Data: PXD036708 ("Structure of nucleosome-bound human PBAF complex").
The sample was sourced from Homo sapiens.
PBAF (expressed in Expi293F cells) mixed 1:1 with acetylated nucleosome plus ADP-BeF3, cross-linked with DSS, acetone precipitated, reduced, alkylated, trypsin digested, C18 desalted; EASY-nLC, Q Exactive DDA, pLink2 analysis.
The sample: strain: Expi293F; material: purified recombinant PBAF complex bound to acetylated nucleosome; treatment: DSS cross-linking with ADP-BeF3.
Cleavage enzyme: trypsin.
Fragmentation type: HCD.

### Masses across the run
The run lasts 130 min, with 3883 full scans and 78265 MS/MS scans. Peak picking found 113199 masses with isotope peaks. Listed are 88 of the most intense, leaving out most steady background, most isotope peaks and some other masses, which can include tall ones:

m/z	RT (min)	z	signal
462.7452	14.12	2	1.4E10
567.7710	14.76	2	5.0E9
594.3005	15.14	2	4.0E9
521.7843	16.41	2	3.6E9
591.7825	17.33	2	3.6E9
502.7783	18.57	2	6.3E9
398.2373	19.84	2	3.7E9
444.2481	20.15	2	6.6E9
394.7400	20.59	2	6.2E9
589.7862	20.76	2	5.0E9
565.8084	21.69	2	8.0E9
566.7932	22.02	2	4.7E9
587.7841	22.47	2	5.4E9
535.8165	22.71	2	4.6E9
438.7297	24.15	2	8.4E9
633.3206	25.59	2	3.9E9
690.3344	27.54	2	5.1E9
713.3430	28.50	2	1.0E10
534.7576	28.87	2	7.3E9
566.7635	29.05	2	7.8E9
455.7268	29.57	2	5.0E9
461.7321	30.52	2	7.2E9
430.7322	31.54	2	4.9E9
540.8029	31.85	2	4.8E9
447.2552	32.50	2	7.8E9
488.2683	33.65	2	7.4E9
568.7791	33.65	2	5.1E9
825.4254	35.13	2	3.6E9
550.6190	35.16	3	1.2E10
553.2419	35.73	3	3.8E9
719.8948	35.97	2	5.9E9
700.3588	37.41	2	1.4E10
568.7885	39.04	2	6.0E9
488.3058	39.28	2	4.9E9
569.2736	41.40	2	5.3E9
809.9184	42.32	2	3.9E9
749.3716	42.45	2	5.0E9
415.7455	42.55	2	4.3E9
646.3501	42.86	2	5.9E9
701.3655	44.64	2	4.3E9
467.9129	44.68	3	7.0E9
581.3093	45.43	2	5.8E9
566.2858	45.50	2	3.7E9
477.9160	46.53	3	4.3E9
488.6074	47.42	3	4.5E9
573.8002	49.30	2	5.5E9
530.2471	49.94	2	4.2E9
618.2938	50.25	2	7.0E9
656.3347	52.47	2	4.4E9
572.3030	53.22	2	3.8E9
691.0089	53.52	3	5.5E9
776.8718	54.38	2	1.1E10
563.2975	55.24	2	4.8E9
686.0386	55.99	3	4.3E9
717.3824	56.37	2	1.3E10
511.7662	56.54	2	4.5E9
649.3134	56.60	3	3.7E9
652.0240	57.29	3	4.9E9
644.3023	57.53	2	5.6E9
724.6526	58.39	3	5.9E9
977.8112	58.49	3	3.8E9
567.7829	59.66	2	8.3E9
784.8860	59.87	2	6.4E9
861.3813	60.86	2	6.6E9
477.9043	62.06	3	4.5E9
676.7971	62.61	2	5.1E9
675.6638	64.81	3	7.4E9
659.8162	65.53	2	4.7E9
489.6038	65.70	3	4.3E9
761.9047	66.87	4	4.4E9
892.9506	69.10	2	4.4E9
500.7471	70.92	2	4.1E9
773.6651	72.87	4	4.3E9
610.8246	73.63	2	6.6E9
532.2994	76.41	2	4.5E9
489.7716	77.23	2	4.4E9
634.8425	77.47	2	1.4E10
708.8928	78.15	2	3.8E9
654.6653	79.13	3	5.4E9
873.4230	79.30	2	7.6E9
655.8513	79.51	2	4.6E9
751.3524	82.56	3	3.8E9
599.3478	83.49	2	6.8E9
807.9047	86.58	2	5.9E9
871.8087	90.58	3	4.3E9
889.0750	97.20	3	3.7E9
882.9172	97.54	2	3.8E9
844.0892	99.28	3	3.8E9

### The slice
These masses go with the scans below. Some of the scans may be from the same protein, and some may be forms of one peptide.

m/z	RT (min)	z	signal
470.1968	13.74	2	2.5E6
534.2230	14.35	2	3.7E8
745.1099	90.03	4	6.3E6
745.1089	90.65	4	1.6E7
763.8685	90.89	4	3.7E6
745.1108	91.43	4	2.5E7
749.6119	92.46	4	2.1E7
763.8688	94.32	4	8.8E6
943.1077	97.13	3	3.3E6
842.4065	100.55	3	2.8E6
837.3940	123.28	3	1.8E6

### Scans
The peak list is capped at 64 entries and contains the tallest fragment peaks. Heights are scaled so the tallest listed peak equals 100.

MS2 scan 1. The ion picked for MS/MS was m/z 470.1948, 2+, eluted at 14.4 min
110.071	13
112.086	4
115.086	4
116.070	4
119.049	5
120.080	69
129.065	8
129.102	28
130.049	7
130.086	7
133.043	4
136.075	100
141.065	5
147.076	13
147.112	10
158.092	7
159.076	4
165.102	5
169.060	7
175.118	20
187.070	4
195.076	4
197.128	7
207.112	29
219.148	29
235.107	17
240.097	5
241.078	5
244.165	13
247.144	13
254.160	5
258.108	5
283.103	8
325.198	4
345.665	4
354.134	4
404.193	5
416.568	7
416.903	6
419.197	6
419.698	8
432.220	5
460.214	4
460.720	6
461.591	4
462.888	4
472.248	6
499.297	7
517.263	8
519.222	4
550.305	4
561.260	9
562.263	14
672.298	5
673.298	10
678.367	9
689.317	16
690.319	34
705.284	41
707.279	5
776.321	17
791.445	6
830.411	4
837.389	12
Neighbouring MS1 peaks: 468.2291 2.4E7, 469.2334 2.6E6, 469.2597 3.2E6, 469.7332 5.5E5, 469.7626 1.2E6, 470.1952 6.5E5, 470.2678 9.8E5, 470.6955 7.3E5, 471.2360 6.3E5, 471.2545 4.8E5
Annotation: 147.112 = y1 +K | 244.165 = y2 +P | 404.193 = y3 +C(cam) | 519.222 = y4 +D | 705.284 = y6 +GE | 776.321 = y7 +A | 235.107 = b2 +YA | 129.102 = y1-H2O | 130.086 = y1-NH3 | 207.112 = a2 | 240.097 = internal-AGE-H2O | 258.108 = internal-AGE | 133.043 = imm(C(cam)) | 136.075 = imm(Y)
Peptide: YAGEDC(cam)PK
How sure: 99%
Not ruled out: -
From: Actin-like protein 6A (ACTL6A, O96019) (or a close relative)

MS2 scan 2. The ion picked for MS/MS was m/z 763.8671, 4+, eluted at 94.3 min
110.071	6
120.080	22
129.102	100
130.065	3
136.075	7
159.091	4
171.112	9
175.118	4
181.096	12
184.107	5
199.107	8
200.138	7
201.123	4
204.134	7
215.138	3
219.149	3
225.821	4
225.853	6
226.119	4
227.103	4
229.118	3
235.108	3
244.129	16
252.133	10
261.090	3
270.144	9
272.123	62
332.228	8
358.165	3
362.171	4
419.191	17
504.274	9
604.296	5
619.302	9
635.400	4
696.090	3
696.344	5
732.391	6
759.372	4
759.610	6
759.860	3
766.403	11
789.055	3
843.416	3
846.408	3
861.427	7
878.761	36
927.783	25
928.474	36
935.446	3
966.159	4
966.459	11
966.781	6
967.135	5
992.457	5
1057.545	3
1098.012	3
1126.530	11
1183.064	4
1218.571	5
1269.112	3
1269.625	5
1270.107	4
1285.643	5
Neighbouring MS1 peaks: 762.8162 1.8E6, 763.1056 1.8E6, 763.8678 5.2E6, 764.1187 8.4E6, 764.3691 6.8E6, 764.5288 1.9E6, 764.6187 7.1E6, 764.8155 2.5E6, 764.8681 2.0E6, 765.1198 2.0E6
Annotation: 204.134 = y2 +GK | 332.228 = y3 +K | 504.274 = y5 +GD | 619.302 = y6 +D | 732.391 = y7 +I | 861.427 = y8 +E | 992.457 = y9 +M | 1098.012 = y20++ | 1126.530 = y21++ +G | 1183.064 = y22++ +I | 789.055 = y22+++ | 1269.112 = y24++ +TA | 846.408 = y24+++ | 878.761 = y25+++ +P | 927.783 = y26+++ +F | 696.090 = y26++++ | 272.123 = b2 +(cam)-VD | 419.191 = b3 +F | 843.416 = y8-H2O | 129.102 = a1 | 244.129 = a2 | 759.372 = precursor-H2O++++ | 759.610 = precursor-NH3++++ | 171.112 = internal-IG | 181.096 = internal-PT-H2O | 199.107 = internal-PT | 201.123 = internal-VE-CO | 215.138 = internal-TL | 229.118 = internal-VE | 252.133 = internal-PTA-H2O | 261.090 = internal-ME | 270.144 = internal-PTA | 120.080 = imm(F) | 696.344 = y26++++ 13C | 759.860 = precursor-NH3++++ 13C
Peptide: (cam)-VDFPTAIGMVVERDDGSTLMEIDGDKGK
How sure: 60%
Not ruled out: VD(cam)FPTAIGMVVERDDGSTLMEIDGDKGK (prob. 10%); another sequence or form (prob. 30%)
From: Actin-like protein 6A (ACTL6A, O96019), if the peptide is right

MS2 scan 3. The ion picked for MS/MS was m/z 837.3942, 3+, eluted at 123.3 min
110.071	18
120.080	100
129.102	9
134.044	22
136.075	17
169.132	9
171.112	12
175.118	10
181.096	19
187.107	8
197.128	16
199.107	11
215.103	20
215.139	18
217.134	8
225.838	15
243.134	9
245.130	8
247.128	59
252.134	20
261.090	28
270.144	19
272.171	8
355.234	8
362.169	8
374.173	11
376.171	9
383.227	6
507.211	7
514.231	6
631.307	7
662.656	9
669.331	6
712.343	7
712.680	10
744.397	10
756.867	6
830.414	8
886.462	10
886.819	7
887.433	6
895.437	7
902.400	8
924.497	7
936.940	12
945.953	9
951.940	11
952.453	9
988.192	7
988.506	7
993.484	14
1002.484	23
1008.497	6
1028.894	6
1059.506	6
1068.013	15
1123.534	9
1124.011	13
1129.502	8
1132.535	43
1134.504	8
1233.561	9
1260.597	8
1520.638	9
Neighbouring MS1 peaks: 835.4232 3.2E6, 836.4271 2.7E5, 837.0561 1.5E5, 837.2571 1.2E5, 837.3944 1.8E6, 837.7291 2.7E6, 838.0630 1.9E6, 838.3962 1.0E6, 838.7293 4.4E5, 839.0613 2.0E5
Annotation: 134.044 = y1 +D | 247.128 = y2 +I | 376.171 = y3 +E | 507.211 = y4 +M | 215.103 = b2 +VD | 362.169 = b3 +F | 631.307 = b6 +PTA | 744.397 = b7 +I | 895.437 = b17++ | 945.953 = b18++ +T | 1002.484 = b19++ +L | 1068.013 = b20++ +M | 1132.535 = b21++ +E | 1233.561 = y11-H2O | 756.867 = b14-H2O++ | 936.940 = b18-H2O++ | 993.484 = b19-H2O++ | 1059.506 = b20-NH3++ | 1123.534 = b21-H2O++ | 1124.011 = b21-NH3++ | 187.107 = a2 | 171.112 = internal-IG | 181.096 = internal-PT-H2O | 197.128 = internal-TL-H2O | 199.107 = internal-PT | 215.139 = internal-TL | 217.134 = internal-FP-CO | 243.134 = internal-EI | 245.130 = internal-FP | 252.134 = internal-PTA-H2O | 261.090 = internal-ME | 270.144 = internal-PTA | 374.173 = internal-LME | 383.227 = internal-PTAI | 120.080 = imm(F)
Peptide: VDFPTAIGMVVERDDGSTLMEID
How sure: 90%
Not ruled out: -
From: Actin-like protein 6A (ACTL6A, O96019)

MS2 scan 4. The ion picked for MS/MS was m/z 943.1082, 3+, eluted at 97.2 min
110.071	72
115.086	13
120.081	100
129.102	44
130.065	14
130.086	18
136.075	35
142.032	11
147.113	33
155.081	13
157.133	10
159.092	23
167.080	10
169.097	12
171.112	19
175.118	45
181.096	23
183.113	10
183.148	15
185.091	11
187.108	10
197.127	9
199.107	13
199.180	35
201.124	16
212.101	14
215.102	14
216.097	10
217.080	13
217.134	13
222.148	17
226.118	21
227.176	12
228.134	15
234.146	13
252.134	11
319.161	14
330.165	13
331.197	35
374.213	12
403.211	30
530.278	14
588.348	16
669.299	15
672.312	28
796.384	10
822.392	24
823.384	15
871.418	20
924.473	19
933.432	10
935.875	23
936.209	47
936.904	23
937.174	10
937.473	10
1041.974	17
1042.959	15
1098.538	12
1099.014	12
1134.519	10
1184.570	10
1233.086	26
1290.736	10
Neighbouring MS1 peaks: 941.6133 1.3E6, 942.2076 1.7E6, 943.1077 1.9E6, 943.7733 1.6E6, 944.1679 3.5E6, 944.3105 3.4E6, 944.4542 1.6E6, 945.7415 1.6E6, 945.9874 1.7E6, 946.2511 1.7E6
Annotation: 147.113 = y1 +K | 319.161 = y3 +GD | 1041.974 = y19++ | 1184.570 = y22++ +TAI | 1233.086 = y23++ +P | 822.392 = y23+++ | 215.102 = b2 +VD | 823.384 = b15++ | 129.102 = y1-H2O | 130.086 = y1-NH3 | 187.108 = a2 | 120.081 = imm(F)
Peptide: VDFPTAIGMVVERDDGSTLM(ox)EIDGDK selected as M+1
How sure: 65%
Not ruled out: VDFPTAIGM(ox)VVERDDGSTLMEIDGDK selected as M+1 (prob. 20%); another sequence or form (prob. 15%)
From: Actin-like protein 6A (ACTL6A, O96019)

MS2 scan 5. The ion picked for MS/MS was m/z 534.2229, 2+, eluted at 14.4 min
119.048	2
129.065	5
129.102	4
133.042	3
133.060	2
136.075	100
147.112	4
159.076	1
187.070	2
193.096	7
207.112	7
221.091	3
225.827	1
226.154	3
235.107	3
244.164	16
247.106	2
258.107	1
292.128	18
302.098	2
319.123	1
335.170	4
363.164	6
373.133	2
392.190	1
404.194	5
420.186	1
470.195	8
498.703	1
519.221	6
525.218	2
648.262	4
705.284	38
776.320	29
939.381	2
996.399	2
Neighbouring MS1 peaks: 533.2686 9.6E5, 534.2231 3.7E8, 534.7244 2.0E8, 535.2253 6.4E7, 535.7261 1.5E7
Against scan 1, the neutral mass is about 128.06 Da heavier. The peaks in common include that scan's y1, y2, y3, y4, y6 and y7. Moved by the same mass: that scan's b2 to 363.164 (b4 here).
Annotation: 147.112 = y1 +K | 244.164 = y2 +P | 404.194 = y3 +C(cam) | 519.221 = y4 +D | 648.262 = y5 +E | 705.284 = y6 +G | 776.320 = y7 +A | 939.381 = y8 +Y | 470.195 = y8++ | 996.399 = y9 +G | 498.703 = y9++ | 129.065 = b2 +AG | 292.128 = b3 +Y | 363.164 = b4 +A | 420.186 = b5 +G | 129.102 = y1-H2O | 226.154 = y2-H2O | 335.170 = a4 | 392.190 = a5 | 525.218 = precursor-H2O++ | 159.076 = internal-GE-CO | 187.070 = internal-GE | 193.096 = internal-GY-CO | 207.112 = internal-YA-CO | 221.091 = internal-GY | 235.107 = internal-YA | 258.107 = internal-AGE | 302.098 = internal-GED | 373.133 = internal-AGED | 133.042 = imm(C(cam)) | 136.075 = imm(Y)
Peptide: AGYAGEDC(cam)PK
How sure: 99%
Not ruled out: -
From: Actin-like protein 6A (ACTL6A, O96019) (or a close relative)

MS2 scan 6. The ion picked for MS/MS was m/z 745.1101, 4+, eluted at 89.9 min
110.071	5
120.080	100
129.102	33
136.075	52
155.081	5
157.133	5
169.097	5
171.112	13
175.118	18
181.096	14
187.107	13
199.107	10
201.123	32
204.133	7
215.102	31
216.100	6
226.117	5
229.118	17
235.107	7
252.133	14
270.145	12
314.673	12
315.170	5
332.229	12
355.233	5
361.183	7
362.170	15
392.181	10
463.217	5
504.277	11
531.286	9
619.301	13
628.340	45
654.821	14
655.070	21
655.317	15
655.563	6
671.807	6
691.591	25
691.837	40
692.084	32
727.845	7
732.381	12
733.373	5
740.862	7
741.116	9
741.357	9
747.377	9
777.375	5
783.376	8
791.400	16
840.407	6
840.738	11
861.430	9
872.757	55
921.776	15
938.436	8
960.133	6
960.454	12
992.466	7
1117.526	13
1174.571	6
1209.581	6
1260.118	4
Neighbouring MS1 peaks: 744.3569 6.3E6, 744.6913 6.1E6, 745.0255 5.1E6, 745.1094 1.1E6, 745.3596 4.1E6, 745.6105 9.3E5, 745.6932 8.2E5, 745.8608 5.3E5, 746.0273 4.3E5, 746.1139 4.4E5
Annotation: 204.133 = y2 +GK | 332.229 = y3 +K | 504.277 = y5 +GD | 619.301 = y6 +D | 732.381 = y7 +I | 861.430 = y8 +E | 992.466 = y9 +M | 1117.526 = y21++ | 1209.581 = y23++ +AI | 1260.118 = y24++ +T | 840.407 = y24+++ | 872.757 = y25+++ +P | 654.821 = y25++++ | 921.776 = y26+++ +F | 691.591 = y26++++ | 960.133 = y27+++ +D | 215.102 = b2 +VD | 362.170 = b3 +F | 129.102 = y1-H2O | 187.107 = a2 | 740.862 = precursor-NH3++++ | 252.133 = internal-PTA-H2O | 270.145 = internal-PTA | 120.080 = imm(F) | 655.070 = y25++++ 13C | 655.317 = y25++++ 13C2 | 655.563 = y25++++ 13C3 | 691.837 = y26++++ 13C | 692.084 = y26++++ 13C2 | 741.116 = precursor-NH3++++ 13C | 840.738 = y24+++ 13C
Peptide: VDFPTAIGMVVERD(-h2o)DGSTLMEIDGDKGK
How sure: 10%
Not ruled out: VDFPTAIGMVVERDD(-h2o)GSTLMEIDGDKGK (prob. 10%); VDFPTAIGMVVERDDGST(-h2o)LMEIDGDKGK (prob. 10%); VDFPTAIGMVVERDDGS(-h2o)TLMEIDGDKGK (prob. 5%); another sequence or form (prob. 65%)
From: Actin-like protein 6A (ACTL6A, O96019), if the peptide is right

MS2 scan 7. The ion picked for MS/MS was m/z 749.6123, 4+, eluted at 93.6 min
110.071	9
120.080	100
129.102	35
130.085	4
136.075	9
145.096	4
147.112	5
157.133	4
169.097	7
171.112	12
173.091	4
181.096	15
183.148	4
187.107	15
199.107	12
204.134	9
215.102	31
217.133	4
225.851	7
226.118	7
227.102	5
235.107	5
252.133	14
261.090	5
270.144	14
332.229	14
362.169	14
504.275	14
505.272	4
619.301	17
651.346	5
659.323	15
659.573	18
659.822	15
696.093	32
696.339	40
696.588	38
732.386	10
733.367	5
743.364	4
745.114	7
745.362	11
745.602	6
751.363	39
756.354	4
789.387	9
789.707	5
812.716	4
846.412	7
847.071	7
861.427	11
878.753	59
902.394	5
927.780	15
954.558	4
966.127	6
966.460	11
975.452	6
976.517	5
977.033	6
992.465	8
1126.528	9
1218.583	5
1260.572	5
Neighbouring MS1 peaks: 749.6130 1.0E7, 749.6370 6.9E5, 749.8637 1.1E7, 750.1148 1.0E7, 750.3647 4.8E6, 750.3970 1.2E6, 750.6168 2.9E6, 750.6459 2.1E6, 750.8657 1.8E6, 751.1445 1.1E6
Against scan 3, this peptide measures about 485.26 Da heavier. Recurring here: scan 3's b2 and b3. Moved by the same mass: that scan's y1 to 619.301 (y6 here), y2 to 732.386 (y7 here), y3 to 861.427 (y8 here), y4 to 992.465 (y9 here).
Annotation: 147.112 = y1 +K | 204.134 = y2 +G | 332.229 = y3 +K | 504.275 = y5 +GD | 619.301 = y6 +D | 732.386 = y7 +I | 861.427 = y8 +E | 992.465 = y9 +M | 1126.528 = y21++ | 751.363 = y21+++ | 1218.583 = y23++ +AI | 812.716 = y23+++ | 846.412 = y24+++ +T | 878.753 = y25+++ +P | 659.323 = y25++++ | 927.780 = y26+++ +F | 696.093 = y26++++ | 966.127 = y27+++ +D | 215.102 = b2 +VD | 362.169 = b3 +F | 129.102 = y1-H2O | 130.085 = y1-NH3 | 975.452 = y9-NH3 | 187.107 = a2 | 745.114 = precursor-H2O++++ | 745.362 = precursor-NH3++++ | 145.096 = internal-TA-CO | 171.112 = internal-IG | 173.091 = internal-TA | 181.096 = internal-PT-H2O | 199.107 = internal-PT | 252.133 = internal-PTA-H2O | 261.090 = internal-ME | 270.144 = internal-PTA | 120.080 = imm(F) | 659.573 = y25++++ 13C | 659.822 = y25++++ 13C2 | 696.339 = y26++++ 13C | 696.588 = y26++++ 13C2 | 966.460 = y27+++ 13C
Peptide: VDFPTAIGMVVERDDGSTLMEIDGDKGK
How sure: 99%
Not ruled out: -
From: Actin-like protein 6A (ACTL6A, O96019)

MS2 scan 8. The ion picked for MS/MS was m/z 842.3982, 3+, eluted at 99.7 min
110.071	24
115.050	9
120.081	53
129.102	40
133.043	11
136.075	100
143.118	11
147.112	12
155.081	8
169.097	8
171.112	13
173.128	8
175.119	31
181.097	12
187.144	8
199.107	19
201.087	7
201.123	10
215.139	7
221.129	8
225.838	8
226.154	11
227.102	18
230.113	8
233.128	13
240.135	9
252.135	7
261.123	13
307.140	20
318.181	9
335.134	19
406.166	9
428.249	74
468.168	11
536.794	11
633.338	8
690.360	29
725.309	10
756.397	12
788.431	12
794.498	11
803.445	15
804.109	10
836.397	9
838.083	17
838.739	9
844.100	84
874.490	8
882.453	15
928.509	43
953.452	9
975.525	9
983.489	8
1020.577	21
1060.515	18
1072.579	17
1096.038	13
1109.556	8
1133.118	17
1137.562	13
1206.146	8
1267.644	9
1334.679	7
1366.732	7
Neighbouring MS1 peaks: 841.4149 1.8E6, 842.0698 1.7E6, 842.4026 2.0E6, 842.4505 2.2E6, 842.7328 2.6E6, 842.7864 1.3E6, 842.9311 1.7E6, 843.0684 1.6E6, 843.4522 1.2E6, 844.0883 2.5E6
Annotation: 175.119 = y1 +R | 633.338 = y5 | 690.360 = y6 +G | 803.445 = y7 +I | 874.490 = y8 +A | 975.525 = y9 +T | 1072.579 = y10 +P | 536.794 = y10++ | 1334.679 = y12 +DF | 1060.515 = y19++ | 1096.038 = y20++ +A | 115.050 = b1 +(carb)-A | 335.134 = b3 +GY | 406.166 = b4 +A | 307.140 = a3 | 836.397 = precursor-H2O+++ | 120.081 = imm(F) | 133.043 = imm(C(cam)) | 136.075 = imm(Y)
Peptide: (carb)-AGYAGEDC(cam)PKVDFPTAIGMVVER
How sure: 85%
Not ruled out: another sequence or form (prob. 15%)
From: Actin-like protein 6A (ACTL6A, O96019)

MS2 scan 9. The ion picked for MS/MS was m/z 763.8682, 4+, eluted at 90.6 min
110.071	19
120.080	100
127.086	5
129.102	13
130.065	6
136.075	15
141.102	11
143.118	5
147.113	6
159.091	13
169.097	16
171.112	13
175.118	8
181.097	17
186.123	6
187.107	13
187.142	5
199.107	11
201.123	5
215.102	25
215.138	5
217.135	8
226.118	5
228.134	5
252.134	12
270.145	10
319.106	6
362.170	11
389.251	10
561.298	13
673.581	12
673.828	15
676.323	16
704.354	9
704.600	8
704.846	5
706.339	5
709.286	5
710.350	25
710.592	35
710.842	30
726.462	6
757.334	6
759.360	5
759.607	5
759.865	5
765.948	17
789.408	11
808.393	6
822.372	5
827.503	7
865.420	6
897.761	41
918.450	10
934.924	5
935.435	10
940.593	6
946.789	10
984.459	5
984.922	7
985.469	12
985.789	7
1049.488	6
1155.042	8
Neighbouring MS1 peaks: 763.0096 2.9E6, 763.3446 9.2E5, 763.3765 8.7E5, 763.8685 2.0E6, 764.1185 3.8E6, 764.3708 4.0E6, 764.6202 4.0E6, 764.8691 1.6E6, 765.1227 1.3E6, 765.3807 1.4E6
Annotation: 147.113 = y1 +K | 389.251 = y3 +K(cam)G | 561.298 = y5 +GD | 676.323 = y6 +D | 226.118 = y6+++ | 789.408 = y7 +I | 918.450 = y8 +E | 1049.488 = y9 +M | 704.354 = y13++ | 1155.042 = y21++ | 865.420 = y24+++ +TAI | 897.761 = y25+++ +P | 673.581 = y25++++ | 946.789 = y26+++ +F | 710.350 = y26++++ | 215.102 = b2 +VD | 362.170 = b3 +F | 129.102 = y1-H2O | 186.123 = y2-H2O | 187.107 = a2 | 759.360 = precursor-H2O++++ | 759.607 = precursor-NH3++++ | 143.118 = internal-IG-CO | 171.112 = internal-IG | 181.097 = internal-PT-H2O | 187.142 = internal-TL-CO | 199.107 = internal-PT | 215.138 = internal-TL | 252.134 = internal-PTA-H2O | 270.145 = internal-PTA | 120.080 = imm(F) | 673.828 = y25++++ 13C
Peptide: VDFPTAIGMVVERDDGSTLMEIDGDK(cam)GK
How sure: 40%
Not ruled out: another sequence or form (prob. 60%)
From: Actin-like protein 6A (ACTL6A, O96019), if the peptide is right

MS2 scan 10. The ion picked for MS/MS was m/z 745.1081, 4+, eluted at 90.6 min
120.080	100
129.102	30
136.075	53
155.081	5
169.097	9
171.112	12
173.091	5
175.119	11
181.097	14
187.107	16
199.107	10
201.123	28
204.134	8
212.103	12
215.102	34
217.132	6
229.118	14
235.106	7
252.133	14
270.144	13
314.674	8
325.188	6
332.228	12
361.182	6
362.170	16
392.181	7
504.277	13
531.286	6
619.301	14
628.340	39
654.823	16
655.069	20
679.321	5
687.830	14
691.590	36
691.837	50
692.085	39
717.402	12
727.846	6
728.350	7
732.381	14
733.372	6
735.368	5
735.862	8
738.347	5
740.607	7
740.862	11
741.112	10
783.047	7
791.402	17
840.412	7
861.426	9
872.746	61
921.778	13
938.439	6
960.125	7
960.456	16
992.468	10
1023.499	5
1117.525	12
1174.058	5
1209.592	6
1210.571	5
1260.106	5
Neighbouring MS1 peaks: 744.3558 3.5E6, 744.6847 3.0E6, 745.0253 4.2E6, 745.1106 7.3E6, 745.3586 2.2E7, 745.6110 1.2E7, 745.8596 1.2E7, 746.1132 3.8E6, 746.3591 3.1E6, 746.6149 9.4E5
Annotation: 204.134 = y2 +GK | 332.228 = y3 +K | 504.277 = y5 +GD | 619.301 = y6 +D | 732.381 = y7 +I | 861.426 = y8 +E | 992.468 = y9 +M | 1023.499 = y19++ | 1117.525 = y21++ +GM | 1174.058 = y22++ +I | 783.047 = y22+++ | 1209.592 = y23++ +A | 1260.106 = y24++ +T | 840.412 = y24+++ | 872.746 = y25+++ +P | 654.823 = y25++++ | 921.778 = y26+++ +F | 691.590 = y26++++ | 960.125 = y27+++ +D | 215.102 = b2 +VD | 362.170 = b3 +F | 129.102 = y1-H2O | 187.107 = a2 | 740.607 = precursor-H2O++++ | 740.862 = precursor-NH3++++ | 252.133 = internal-PTA-H2O | 270.144 = internal-PTA | 120.080 = imm(F) | 655.069 = y25++++ 13C | 691.837 = y26++++ 13C | 692.085 = y26++++ 13C2 | 741.112 = precursor-NH3++++ 13C | 960.456 = y27+++ 13C
Peptide: VDFPTAIGMVVERD(-h2o)DGSTLMEIDGDKGK
How sure: 20%
Not ruled out: VDFPTAIGMVVERDD(-h2o)GSTLMEIDGDKGK (prob. 20%); VDFPTAIGMVVERDDGST(-h2o)LMEIDGDKGK (prob. 20%); VDFPTAIGMVVERDDGS(-h2o)TLMEIDGDKGK (prob. 15%); another sequence or form (prob. 25%)
From: Actin-like protein 6A (ACTL6A, O96019), if the peptide is right

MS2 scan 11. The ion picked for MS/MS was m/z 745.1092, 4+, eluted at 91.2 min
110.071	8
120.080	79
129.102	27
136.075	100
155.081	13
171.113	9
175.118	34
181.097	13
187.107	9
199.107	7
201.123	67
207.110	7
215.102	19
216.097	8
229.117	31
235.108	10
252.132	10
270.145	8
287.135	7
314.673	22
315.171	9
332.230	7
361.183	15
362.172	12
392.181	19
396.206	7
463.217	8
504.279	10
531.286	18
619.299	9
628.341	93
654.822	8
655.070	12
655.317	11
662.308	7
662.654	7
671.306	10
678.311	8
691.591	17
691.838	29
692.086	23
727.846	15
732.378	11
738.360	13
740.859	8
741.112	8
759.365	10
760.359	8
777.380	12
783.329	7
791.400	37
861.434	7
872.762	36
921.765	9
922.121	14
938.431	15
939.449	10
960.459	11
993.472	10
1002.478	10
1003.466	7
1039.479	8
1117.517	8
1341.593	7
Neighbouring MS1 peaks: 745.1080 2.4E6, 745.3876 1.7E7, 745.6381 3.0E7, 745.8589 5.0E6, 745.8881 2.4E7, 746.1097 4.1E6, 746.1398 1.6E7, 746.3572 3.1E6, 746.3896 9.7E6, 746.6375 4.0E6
Annotation: 332.230 = y3 +KGK | 504.279 = y5 +GD | 619.299 = y6 +D | 207.110 = y6+++ | 732.378 = y7 +I | 861.434 = y8 +E | 1117.517 = y21++ | 872.762 = y25+++ | 654.822 = y25++++ | 921.765 = y26+++ +F | 691.591 = y26++++ | 215.102 = b2 +VD | 362.172 = b3 +F | 993.472 = b19++ | 129.102 = y1-H2O | 187.107 = a2 | 740.859 = precursor-NH3++++ | 252.132 = internal-PTA-H2O | 270.145 = internal-PTA | 120.080 = imm(F) | 655.070 = y25++++ 13C | 655.317 = y25++++ 13C2 | 691.838 = y26++++ 13C | 692.086 = y26++++ 13C2 | 741.112 = precursor-NH3++++ 13C
Peptide: VDFPTAIGMVVERD(-h2o)DGSTLMEIDGDKGK
How sure: 10%
Not ruled out: VDFPTAIGMVVERDD(-h2o)GSTLMEIDGDKGK (prob. 10%); VDFPTAIGMVVERDDGST(-h2o)LMEIDGDKGK (prob. 5%); VDFPTAIGMVVERDDGS(-h2o)TLMEIDGDKGK (prob. 5%); another sequence or form (prob. 70%)
From: Actin-like protein 6A (ACTL6A, O96019), if the peptide is right

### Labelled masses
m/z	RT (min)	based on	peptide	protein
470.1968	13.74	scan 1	YAGEDC(cam)PK	ACTL6A (or a close relative)
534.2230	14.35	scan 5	AGYAGEDC(cam)PK	ACTL6A (or a close relative)
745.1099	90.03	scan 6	VDFPTAIGMVVERD(-h2o)DGSTLMEIDGDKGK (only a guess)	ACTL6A, if the peptide is right
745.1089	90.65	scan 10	VDFPTAIGMVVERD(-h2o)DGSTLMEIDGDKGK (only a guess)	ACTL6A, if the peptide is right
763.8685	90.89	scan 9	VDFPTAIGMVVERDDGSTLMEIDGDK(cam)GK (only a guess)	ACTL6A, if the peptide is right
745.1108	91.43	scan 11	VDFPTAIGMVVERD(-h2o)DGSTLMEIDGDKGK (only a guess)	ACTL6A, if the peptide is right
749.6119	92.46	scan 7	VDFPTAIGMVVERDDGSTLMEIDGDKGK	ACTL6A
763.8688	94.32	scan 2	(cam)-VDFPTAIGMVVERDDGSTLMEIDGDKGK (uncertain)	ACTL6A, if the peptide is right
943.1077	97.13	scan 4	VDFPTAIGMVVERDDGSTLM(ox)EIDGDK selected as M+1 (site uncertain)	ACTL6A
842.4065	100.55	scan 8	(carb)-AGYAGEDC(cam)PKVDFPTAIGMVVER	ACTL6A
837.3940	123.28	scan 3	VDFPTAIGMVVERDDGSTLMEID	ACTL6A

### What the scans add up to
- Scans 1, 3, 4, 5, 7 and 8: 6 peptides of Actin-like protein 6A (ACTL6A, O96019). These scans cover residues 25-62 of its 429 residues. 2 of the peptides could also come from a close relative. Scans 2, 6, 9, 10 and 11 may belong here too.